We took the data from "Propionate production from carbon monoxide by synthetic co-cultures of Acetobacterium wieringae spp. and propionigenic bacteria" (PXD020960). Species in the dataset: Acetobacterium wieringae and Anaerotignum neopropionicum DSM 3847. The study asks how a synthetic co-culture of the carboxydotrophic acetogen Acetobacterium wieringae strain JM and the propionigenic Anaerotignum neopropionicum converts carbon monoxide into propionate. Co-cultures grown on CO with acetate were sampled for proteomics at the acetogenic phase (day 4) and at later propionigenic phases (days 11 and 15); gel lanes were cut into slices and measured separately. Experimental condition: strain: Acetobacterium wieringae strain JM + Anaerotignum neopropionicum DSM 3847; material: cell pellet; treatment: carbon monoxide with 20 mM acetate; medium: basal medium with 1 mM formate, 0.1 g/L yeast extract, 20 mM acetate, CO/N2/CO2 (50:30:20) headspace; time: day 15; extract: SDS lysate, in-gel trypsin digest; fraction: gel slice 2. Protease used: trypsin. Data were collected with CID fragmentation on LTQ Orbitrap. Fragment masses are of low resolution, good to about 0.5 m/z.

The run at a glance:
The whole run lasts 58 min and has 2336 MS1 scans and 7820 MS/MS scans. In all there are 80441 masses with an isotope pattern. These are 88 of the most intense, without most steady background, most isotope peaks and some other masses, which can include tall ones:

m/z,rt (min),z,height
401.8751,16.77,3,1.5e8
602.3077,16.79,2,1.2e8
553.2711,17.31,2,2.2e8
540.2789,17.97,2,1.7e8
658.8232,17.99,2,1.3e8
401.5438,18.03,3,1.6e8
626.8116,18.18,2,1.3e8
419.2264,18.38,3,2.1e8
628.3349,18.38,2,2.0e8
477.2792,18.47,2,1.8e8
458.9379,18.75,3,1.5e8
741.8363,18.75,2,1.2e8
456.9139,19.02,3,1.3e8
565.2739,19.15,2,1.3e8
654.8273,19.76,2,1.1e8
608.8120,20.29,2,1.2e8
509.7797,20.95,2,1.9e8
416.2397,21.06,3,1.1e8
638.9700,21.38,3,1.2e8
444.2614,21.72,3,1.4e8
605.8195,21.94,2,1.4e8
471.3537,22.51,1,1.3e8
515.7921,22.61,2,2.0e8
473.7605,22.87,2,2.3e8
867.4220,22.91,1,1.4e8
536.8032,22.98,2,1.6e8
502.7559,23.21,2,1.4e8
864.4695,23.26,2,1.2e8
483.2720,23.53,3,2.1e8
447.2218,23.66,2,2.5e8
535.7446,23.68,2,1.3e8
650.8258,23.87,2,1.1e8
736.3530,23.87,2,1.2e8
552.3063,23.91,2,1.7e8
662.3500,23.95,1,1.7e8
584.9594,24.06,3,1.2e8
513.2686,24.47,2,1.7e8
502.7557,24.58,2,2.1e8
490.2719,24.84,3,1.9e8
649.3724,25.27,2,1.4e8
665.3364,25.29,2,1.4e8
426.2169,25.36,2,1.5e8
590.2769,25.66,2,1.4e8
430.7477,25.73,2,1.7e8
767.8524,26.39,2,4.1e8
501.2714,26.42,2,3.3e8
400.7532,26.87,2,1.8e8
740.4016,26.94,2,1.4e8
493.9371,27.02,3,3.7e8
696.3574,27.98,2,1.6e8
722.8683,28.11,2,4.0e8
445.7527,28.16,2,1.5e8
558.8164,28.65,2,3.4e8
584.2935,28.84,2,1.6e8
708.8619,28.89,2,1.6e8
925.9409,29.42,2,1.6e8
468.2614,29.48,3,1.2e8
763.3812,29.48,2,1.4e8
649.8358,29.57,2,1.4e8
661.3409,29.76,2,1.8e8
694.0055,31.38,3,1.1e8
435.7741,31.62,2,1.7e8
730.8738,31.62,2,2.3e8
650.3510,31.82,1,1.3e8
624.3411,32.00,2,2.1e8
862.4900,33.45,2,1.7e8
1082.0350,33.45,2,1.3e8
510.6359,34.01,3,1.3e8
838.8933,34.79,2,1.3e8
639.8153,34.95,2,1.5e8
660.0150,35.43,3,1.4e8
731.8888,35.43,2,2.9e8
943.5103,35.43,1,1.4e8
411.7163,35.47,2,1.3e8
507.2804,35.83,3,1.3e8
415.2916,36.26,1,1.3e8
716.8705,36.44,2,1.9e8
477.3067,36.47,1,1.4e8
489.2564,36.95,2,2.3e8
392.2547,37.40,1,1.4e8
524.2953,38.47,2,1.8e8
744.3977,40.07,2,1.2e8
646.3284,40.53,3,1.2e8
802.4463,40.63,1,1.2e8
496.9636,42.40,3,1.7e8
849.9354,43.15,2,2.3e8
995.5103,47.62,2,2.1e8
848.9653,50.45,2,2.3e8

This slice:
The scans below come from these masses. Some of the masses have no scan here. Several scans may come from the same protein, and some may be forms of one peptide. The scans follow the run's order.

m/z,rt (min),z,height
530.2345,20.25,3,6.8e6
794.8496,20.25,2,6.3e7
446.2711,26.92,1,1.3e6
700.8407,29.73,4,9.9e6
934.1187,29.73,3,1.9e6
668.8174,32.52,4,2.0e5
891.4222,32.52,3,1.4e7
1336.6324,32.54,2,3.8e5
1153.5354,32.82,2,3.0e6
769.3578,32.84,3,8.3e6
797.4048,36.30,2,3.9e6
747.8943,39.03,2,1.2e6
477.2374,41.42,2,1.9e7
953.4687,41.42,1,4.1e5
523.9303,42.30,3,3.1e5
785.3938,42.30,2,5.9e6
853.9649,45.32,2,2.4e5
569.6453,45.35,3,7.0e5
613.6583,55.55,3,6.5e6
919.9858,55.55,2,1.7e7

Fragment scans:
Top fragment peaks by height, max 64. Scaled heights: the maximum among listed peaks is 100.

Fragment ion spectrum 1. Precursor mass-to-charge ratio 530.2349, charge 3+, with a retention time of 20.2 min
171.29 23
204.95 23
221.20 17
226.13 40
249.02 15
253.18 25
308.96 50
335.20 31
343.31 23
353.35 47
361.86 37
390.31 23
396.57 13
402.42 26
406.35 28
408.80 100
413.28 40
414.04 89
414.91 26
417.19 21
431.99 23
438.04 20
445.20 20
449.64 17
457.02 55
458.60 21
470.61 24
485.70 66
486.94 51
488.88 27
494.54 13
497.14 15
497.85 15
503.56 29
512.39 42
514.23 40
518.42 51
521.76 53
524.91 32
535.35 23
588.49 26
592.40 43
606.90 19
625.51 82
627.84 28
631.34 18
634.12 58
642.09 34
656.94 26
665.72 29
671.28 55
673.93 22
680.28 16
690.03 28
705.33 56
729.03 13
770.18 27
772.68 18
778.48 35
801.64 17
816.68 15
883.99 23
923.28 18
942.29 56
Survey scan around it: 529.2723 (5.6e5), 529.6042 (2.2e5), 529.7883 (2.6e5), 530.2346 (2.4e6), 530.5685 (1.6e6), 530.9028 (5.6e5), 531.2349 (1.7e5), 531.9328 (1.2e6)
Candidates:
* INDAPDEEGLEAC(cam)R | probable
Peaks accounted for:
  335.20 y2
  343.31 b3
  353.35 y6(2+)
  406.35 y3
  414.04 b4
  414.91 b4 13C
  535.35 y4
  588.49 y10(2+)
  592.40 b11(2+)
  627.84 b12(2+)
  631.34 y5-NH3
  705.33 y6

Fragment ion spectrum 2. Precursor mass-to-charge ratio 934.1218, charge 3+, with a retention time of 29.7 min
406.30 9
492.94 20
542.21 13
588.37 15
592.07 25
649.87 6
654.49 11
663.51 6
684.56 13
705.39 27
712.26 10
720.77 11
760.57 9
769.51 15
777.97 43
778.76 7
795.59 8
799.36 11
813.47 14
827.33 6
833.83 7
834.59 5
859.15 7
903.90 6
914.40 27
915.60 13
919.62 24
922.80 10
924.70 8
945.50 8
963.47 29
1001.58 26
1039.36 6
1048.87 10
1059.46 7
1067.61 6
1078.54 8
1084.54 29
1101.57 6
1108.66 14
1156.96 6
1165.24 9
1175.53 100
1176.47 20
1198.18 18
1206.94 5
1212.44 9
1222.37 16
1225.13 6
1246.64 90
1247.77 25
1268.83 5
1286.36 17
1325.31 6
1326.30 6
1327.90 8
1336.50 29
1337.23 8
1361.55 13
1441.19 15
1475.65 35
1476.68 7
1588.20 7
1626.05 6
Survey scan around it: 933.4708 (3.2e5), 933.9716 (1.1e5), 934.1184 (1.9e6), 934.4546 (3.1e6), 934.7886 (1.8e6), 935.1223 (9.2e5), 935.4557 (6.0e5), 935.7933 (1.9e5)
Relative to scan 1, the neutral mass is about 1211.66 Da heavier. The peaks in common include that scan's y3, y6 and y10(2+). Moved by the same mass, divided by the ion's charge: that scan's b4 to 1626.05 (b16 here), b11(2+) to 1198.18 (b23(2+) here).
Candidates:
* KTGANLVDDGLKINDAPDEEGLEAC(cam)R | secure
Peaks accounted for:
  406.30 y3
  588.37 y10(2+)
  654.49 b13-H2O(2+)
  663.51 b13(2+)
  684.56 b7
  705.39 y6
  720.77 b14(2+)
  777.97 b15(2+)
  799.36 b8 or b23(3+)
  813.47 b16(2+)
  859.15 y15(2+)
  914.40 b9
  919.62 b18(2+)
  945.50 y8-H2O
  963.47 y8
  1001.58 y18(2+)
  1048.87 b20(2+)
  1067.61 b11-NH3
  1078.54 y9
  1084.54 b11
  1108.66 y20(2+)
  1165.24 y21(2+)
  1175.53 y10
  1176.47 y10 13C
  1198.18 b23(2+)
  1222.37 y22(2+)
  1246.64 y11
  1247.77 y11 13C
  1286.36 y24(2+)
  1327.90 y25-H2O(2+)
  1336.50 y25(2+)
  1361.55 y12
  1475.65 y13
  1476.68 y13 13C
  1626.05 b16

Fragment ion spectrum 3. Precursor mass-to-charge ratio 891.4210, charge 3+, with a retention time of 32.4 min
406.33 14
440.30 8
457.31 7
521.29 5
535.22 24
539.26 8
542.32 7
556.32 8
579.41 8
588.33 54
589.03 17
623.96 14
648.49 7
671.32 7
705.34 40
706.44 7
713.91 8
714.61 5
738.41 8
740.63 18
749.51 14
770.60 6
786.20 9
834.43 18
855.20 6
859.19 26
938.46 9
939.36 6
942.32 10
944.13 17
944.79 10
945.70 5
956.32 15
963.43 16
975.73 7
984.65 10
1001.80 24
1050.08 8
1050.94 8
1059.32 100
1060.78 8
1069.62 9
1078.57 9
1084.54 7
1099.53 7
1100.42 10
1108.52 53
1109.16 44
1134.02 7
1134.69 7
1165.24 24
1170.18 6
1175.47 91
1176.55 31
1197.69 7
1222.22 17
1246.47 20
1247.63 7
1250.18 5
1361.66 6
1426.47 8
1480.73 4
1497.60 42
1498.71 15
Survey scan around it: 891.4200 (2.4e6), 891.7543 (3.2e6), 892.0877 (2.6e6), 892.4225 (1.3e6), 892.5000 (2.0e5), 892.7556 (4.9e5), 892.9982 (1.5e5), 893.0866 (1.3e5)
Against scan 2, this peptide measures about 128.10 Da lighter. Shared peaks include scan 2's y10(2+), y11, y12, y15(2+), y18(2+), y20(2+), y21(2+) and y22(2+). Shifted by that mass, divided by the ion's charge: that scan's b7 to 556.32 (b6 here), b11 to 956.32 (b10 here), b15(2+) to 713.91 (b14(2+) here), b16 to 1497.60 (b15 here), b16(2+) to 749.51 (b15(2+) here).
Candidates:
* TGANLVDDGLKINDAPDEEGLEAC(cam)R | secure
Peaks accounted for:
  406.33 y3
  440.30 b5-NH3
  457.31 b5
  535.22 y4
  539.26 b6-NH3
  556.32 b6
  588.33 y10(2+)
  623.96 y11(2+) or y17-H2O(3+)
  648.49 y5
  671.32 b7
  705.34 y6
  706.44 y6 13C
  713.91 b14(2+)
  738.41 y13(2+)
  740.63 b15-H2O(2+)
  749.51 b15(2+)
  834.43 y7
  859.19 y15(2+)
  938.46 b10-H2O
  944.13 y17(2+)
  956.32 b10
  963.43 y8
  984.65 b19(2+)
  1001.80 y18(2+)
  1050.08 y19-H2O(2+)
  1059.32 y19(2+)
  1069.62 b21(2+)
  1078.57 y9
  1084.54 b11
  1099.53 y20-H2O(2+)
  1108.52 y20(2+)
  1134.02 b22(2+)
  1165.24 y21(2+)
  1175.47 y10
  1176.55 y10 13C
  1197.69 b12
  1222.22 y22(2+)
  1246.47 y11
  1247.63 y11 13C
  1361.66 y12
  1480.73 b15-NH3
  1497.60 b15
  1498.71 b15 13C

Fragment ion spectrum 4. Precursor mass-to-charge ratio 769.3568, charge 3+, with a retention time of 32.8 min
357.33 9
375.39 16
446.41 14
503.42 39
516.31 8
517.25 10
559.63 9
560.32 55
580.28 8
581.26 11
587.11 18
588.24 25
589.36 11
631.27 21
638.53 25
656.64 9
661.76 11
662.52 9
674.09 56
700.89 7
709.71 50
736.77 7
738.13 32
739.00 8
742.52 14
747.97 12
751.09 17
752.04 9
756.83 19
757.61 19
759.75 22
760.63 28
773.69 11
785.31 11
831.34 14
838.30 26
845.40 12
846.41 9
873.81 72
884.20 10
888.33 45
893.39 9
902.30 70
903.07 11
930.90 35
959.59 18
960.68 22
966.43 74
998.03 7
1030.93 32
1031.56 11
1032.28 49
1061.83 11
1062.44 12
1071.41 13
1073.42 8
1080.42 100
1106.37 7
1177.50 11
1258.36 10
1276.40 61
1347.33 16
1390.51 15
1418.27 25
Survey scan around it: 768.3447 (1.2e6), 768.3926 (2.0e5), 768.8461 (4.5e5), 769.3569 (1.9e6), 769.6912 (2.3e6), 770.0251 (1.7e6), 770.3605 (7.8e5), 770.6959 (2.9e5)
Candidates:
* SGTGNTQEMAEAVAAGAEAGGAEVK | secure
Peaks accounted for:
  375.39 y3
  446.41 y4
  503.42 y5
  560.32 y6
  580.28 b12-H2O(2+)
  631.27 y7
  674.09 b14(2+)
  709.71 b15(2+)
  738.13 b16(2+)
  773.69 b17(2+)
  831.34 y9
  838.30 b18(2+)
  873.81 b19(2+)
  888.33 y10
  893.39 b20-H2O(2+)
  902.30 b20(2+)
  930.90 b21(2+)
  959.59 y11
  966.43 b22(2+)
  1030.93 y22(2+) or b23(2+)
  1071.41 b24-H2O(2+)
  1080.42 b24(2+)
  1106.37 b11
  1177.50 b12
  1276.40 b13

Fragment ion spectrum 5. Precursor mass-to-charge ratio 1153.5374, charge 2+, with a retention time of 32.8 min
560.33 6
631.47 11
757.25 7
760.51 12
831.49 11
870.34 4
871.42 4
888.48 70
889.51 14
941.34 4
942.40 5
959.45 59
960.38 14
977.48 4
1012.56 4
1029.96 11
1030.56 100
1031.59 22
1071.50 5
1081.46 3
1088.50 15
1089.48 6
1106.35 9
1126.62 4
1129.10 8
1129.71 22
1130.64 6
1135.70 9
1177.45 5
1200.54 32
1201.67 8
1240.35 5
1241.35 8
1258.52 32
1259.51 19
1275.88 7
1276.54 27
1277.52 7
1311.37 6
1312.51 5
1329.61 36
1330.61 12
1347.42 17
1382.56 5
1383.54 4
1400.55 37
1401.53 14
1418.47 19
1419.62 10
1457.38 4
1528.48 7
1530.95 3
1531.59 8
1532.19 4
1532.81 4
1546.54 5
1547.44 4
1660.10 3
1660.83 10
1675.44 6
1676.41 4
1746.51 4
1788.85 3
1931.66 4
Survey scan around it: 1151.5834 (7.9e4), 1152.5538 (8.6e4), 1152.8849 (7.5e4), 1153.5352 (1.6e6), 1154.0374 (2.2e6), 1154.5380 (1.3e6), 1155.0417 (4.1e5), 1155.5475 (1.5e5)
Same neutral mass as scan 4, in a different charge state and at about the same time. Recurring here: that scan's b11, b12, b13, y6, y7, y9, y10 and y11.
Candidates:
* SGTGNTQEMAEAVAAGAEAGGAEVK | secure
Peaks accounted for:
  560.33 y6
  631.47 y7
  757.25 b8-H2O
  760.51 y8
  831.49 y9
  870.34 y10-H2O
  888.48 y10
  889.51 y10 13C
  941.34 y11-H2O
  942.40 y11-NH3
  959.45 y11
  977.48 b10
  1012.56 y12-H2O
  1030.56 y12
  1031.59 y12 13C
  1081.46 y23(2+)
  1088.50 b11-H2O
  1106.35 b11
  1129.71 y13
  1130.64 y13 13C
  1177.45 b12
  1200.54 y14
  1201.67 y14 13C
  1258.52 b13-H2O
  1276.54 b13
  1277.52 b13 13C
  1329.61 y15
  1347.42 b14
  1382.56 y16-H2O
  1383.54 y16-H2O 13C
  1400.55 y16
  1401.53 y16 13C
  1418.47 b15
  1419.62 b15 13C
  1531.59 y17
  1546.54 b17
  1547.44 b17 13C
  1660.83 y18
  1788.85 y19
  1931.66 b22

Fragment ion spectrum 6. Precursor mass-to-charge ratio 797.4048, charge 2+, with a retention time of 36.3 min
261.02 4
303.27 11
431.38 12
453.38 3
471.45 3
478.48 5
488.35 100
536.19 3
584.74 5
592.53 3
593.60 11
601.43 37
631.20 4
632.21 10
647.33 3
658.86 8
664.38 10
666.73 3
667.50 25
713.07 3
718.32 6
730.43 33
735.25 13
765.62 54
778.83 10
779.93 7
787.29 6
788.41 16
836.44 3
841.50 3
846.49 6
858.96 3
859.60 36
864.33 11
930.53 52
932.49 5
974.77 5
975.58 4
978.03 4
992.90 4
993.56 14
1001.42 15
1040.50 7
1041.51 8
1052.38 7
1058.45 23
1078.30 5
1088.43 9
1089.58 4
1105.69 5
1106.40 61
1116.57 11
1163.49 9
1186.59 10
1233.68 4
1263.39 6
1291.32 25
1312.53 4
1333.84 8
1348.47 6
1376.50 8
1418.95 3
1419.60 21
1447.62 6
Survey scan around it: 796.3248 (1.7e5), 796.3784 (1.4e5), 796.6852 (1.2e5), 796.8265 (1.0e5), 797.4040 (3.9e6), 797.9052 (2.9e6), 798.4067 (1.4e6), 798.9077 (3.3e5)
Candidates:
* LFFQQAEEIGQGAR | secure
Peaks accounted for:
  261.02 b2
  303.27 y3
  431.38 y4
  488.35 y5
  536.19 b4
  601.43 y6
  647.33 b5-NH3
  664.38 b5
  667.50 y12(2+)
  718.32 b6-NH3
  730.43 y7
  735.25 b6
  788.41 parent-H2O(2+)
  836.44 a7
  841.50 y8-H2O
  846.49 b7-H2O
  859.60 y8
  864.33 b7
  930.53 y9
  993.56 b8
  1040.50 y10-H2O
  1041.51 y10-NH3
  1058.45 y10
  1088.43 b9-H2O
  1106.40 b9
  1163.49 b10
  1186.59 y11
  1333.84 y12
  1419.60 b13

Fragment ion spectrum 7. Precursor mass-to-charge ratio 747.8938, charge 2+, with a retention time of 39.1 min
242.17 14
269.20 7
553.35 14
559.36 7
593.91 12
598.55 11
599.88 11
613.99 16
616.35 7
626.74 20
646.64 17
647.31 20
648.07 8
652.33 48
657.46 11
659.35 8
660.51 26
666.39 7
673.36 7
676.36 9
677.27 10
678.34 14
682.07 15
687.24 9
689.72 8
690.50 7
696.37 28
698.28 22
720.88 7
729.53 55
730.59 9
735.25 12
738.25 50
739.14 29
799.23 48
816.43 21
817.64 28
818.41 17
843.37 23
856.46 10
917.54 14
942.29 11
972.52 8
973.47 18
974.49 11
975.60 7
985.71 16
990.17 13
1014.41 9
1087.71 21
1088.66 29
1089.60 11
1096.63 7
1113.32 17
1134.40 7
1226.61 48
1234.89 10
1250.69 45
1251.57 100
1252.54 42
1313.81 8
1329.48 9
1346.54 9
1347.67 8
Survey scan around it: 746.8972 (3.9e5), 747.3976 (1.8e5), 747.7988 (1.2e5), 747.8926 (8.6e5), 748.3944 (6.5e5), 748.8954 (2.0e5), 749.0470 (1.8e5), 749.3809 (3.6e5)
Candidates:
* VPKDIVFGEGALSY | secure
Peaks accounted for:
  269.20 y2
  553.35 b5
  613.99 b12(2+)
  652.33 b6
  657.46 b13(2+)
  678.34 y7-H2O
  696.37 y7
  698.28 y13(2+)
  799.23 b7
  843.37 y8
  856.46 b8
  942.29 y9
  1096.63 b11-NH3
  1226.61 b12
  1313.81 b13

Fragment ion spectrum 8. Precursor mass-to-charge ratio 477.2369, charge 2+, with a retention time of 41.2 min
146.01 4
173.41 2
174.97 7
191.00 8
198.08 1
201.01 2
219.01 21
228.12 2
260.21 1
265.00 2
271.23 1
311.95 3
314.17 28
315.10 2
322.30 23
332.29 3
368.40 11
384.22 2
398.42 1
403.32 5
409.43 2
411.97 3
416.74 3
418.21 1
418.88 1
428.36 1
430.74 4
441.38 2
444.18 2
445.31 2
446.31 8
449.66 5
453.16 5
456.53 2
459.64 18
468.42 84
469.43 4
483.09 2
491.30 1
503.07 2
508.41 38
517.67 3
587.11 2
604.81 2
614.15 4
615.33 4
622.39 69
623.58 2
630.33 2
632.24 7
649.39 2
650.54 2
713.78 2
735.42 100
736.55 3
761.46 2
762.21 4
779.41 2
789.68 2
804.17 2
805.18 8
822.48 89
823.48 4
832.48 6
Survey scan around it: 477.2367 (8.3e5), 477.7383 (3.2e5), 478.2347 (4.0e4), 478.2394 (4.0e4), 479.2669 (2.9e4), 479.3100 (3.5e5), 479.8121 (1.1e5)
Candidates:
* MSLNWFR | secure
Peaks accounted for:
  191.00 a2
  201.01 b2-H2O
  219.01 b2
  314.17 b3-H2O
  322.30 y2
  332.29 b3
  368.40 y5(2+)
  446.31 b4
  468.42 parent-H2O(2+)
  508.41 y3
  615.33 b5-NH3
  622.39 y4
  623.58 y4 13C
  632.24 b5
  735.42 y5
  736.55 y5 13C
  779.41 b6
  822.48 y6
  823.48 y6 13C

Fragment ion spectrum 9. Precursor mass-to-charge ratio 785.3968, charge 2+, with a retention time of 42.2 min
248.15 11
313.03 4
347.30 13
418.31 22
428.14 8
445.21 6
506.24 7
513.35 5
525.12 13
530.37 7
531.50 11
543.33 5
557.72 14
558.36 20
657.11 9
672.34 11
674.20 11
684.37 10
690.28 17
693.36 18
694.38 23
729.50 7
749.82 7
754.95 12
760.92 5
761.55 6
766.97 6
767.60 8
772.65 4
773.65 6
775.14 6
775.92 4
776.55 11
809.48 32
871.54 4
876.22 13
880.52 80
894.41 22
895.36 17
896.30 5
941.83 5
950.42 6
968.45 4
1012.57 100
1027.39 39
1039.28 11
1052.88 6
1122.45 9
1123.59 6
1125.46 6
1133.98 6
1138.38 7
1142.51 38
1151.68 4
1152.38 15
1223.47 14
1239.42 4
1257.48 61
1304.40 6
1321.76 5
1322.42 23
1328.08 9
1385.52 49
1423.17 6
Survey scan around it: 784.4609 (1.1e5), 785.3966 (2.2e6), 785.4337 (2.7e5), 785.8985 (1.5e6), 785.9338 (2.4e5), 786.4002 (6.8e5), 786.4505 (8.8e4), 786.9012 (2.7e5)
Candidates:
* ALGADDFADYLAVTK | secure
Peaks accounted for:
  248.15 y2
  313.03 b4
  347.30 y3
  418.31 y4
  428.14 b5
  513.35 y5-H2O
  525.12 b6-H2O
  531.50 y5
  543.33 b6
  672.34 b7-H2O
  684.37 y13-H2O(2+)
  690.28 b7
  693.36 y13(2+)
  694.38 y6
  749.82 y14(2+)
  776.55 parent-H2O(2+)
  809.48 y7
  876.22 b9
  880.52 y8
  1027.39 y9
  1039.28 b10
  1125.46 y10-NH3
  1142.51 y10
  1152.38 b11
  1223.47 b12
  1239.42 y11-H2O
  1257.48 y11
  1304.40 b13-H2O
  1322.42 b13
  1385.52 y13

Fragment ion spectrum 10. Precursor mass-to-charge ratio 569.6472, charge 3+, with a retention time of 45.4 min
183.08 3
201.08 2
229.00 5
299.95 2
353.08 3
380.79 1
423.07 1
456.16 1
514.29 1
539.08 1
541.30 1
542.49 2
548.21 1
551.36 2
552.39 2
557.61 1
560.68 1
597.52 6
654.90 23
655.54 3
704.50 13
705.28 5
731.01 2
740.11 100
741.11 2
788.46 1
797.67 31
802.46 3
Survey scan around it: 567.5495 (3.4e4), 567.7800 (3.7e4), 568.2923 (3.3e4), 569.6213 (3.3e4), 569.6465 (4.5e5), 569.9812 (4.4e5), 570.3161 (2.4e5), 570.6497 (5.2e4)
Candidates:
* LDAVDYADKLTEIIK | secure
Peaks accounted for:
  229.00 b2
  597.52 y10(2+)
  654.90 y11(2+)
  704.50 y12(2+)
  740.11 y13(2+)
  797.67 y14(2+)

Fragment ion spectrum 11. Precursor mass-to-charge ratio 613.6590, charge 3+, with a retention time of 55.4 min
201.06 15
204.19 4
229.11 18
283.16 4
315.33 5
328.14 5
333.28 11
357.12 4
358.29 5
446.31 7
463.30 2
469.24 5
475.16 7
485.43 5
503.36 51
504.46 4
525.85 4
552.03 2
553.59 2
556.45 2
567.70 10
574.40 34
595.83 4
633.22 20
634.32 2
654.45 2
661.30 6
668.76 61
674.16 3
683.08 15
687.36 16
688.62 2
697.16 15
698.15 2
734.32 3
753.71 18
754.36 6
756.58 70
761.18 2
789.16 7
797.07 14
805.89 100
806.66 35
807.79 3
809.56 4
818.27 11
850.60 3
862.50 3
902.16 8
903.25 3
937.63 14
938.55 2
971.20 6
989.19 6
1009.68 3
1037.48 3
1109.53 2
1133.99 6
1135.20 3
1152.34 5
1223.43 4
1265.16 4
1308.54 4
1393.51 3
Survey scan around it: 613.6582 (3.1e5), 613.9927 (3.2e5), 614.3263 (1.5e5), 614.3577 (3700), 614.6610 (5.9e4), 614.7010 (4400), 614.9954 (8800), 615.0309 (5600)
Candidates:
* DIVFGEGALSYLAGLEGK | secure
Peaks accounted for:
  201.06 a2
  204.19 y2
  229.11 b2
  328.14 b3
  333.28 y3
  446.31 y4
  469.24 y9(2+)
  475.16 b4
  503.36 y5
  504.46 y5 13C
  525.85 y10(2+)
  567.70 b11-H2O(2+)
  574.40 y6
  633.22 b12(2+) or a6
  654.45 y13(2+)
  661.30 b6
  668.76 b13(2+)
  683.08 y14(2+)
  687.36 y7
  697.16 b14(2+)
  753.71 b15(2+)
  756.58 y15(2+)
  797.07 y16-H2O(2+)
  805.89 y16(2+)
  818.27 b16(2+)
  850.60 y8
  862.50 y17(2+)
  902.16 b9
  903.25 b9 13C
  937.63 y9
  938.55 y9 13C
  1393.51 b14

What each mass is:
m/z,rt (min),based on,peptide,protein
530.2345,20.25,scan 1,INDAPDEEGLEAC(cam)R,Flavodoxin (A0A5D0WIV0)
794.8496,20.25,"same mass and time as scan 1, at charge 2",INDAPDEEGLEAC(cam)R,Flavodoxin (A0A5D0WIV0)
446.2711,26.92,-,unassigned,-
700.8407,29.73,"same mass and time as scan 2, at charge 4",KTGANLVDDGLKINDAPDEEGLEAC(cam)R,Flavodoxin (A0A5D0WIV0)
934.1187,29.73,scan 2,KTGANLVDDGLKINDAPDEEGLEAC(cam)R,Flavodoxin (A0A5D0WIV0)
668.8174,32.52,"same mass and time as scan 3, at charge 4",TGANLVDDGLKINDAPDEEGLEAC(cam)R,Flavodoxin (A0A5D0WIV0)
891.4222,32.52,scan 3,TGANLVDDGLKINDAPDEEGLEAC(cam)R,Flavodoxin (A0A5D0WIV0)
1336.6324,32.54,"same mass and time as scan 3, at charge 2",TGANLVDDGLKINDAPDEEGLEAC(cam)R,Flavodoxin (A0A5D0WIV0)
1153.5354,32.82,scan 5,SGTGNTQEMAEAVAAGAEAGGAEVK,Flavodoxin (A0A5D0WIV0)
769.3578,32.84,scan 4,SGTGNTQEMAEAVAAGAEAGGAEVK,Flavodoxin (A0A5D0WIV0)
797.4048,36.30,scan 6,LFFQQAEEIGQGAR,Putative hydrolase YxeP (A0A136WEG0)
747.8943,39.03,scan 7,VPKDIVFGEGALSY,Iron-containing alcohol dehydrogenase (A0A5D0WWM4)
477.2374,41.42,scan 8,MSLNWFR,Iron-containing alcohol dehydrogenase (A0A5D0WWM4)
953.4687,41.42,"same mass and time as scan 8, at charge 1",MSLNWFR,Iron-containing alcohol dehydrogenase (A0A5D0WWM4)
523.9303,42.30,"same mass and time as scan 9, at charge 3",ALGADDFADYLAVTK,Putative hydrolase YxeP (A0A136WEG0)
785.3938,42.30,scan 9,ALGADDFADYLAVTK,Putative hydrolase YxeP (A0A136WEG0)
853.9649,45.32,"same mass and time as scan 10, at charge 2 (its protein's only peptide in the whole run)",LDAVDYADKLTEIIK,Electron transport complex subunit RsxB (A0A1F2PDL9) (rests on one peptide)
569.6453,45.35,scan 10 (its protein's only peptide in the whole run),LDAVDYADKLTEIIK,Electron transport complex subunit RsxB (A0A1F2PDL9) (rests on one peptide)
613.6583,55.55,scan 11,DIVFGEGALSYLAGLEGK,Iron-containing alcohol dehydrogenase (A0A5D0WWM4)
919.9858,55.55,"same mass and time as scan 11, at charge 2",DIVFGEGALSYLAGLEGK,Iron-containing alcohol dehydrogenase (A0A5D0WWM4)

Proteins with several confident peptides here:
- Scans 1, 2, 3, 4 and 5: 4 peptides of Flavodoxin (FXB42_15420, A0A5D0WIV0, Acetobacterium wieringae). These scans cover residues 10-34 and 109-134 of its 145 residues.
- Scans 6 and 9: 2 peptides of Putative hydrolase YxeP (yxeP_2, A0A136WEG0, Anaerotignum neopropionicum). These scans cover residues 131-144 and 328-342 of its 391 residues.
- Scans 7, 8 and 11: 3 peptides of Iron-containing alcohol dehydrogenase (FXB42_01820, A0A5D0WWM4, Acetobacterium wieringae). These scans cover residues 1-28 of its 385 residues.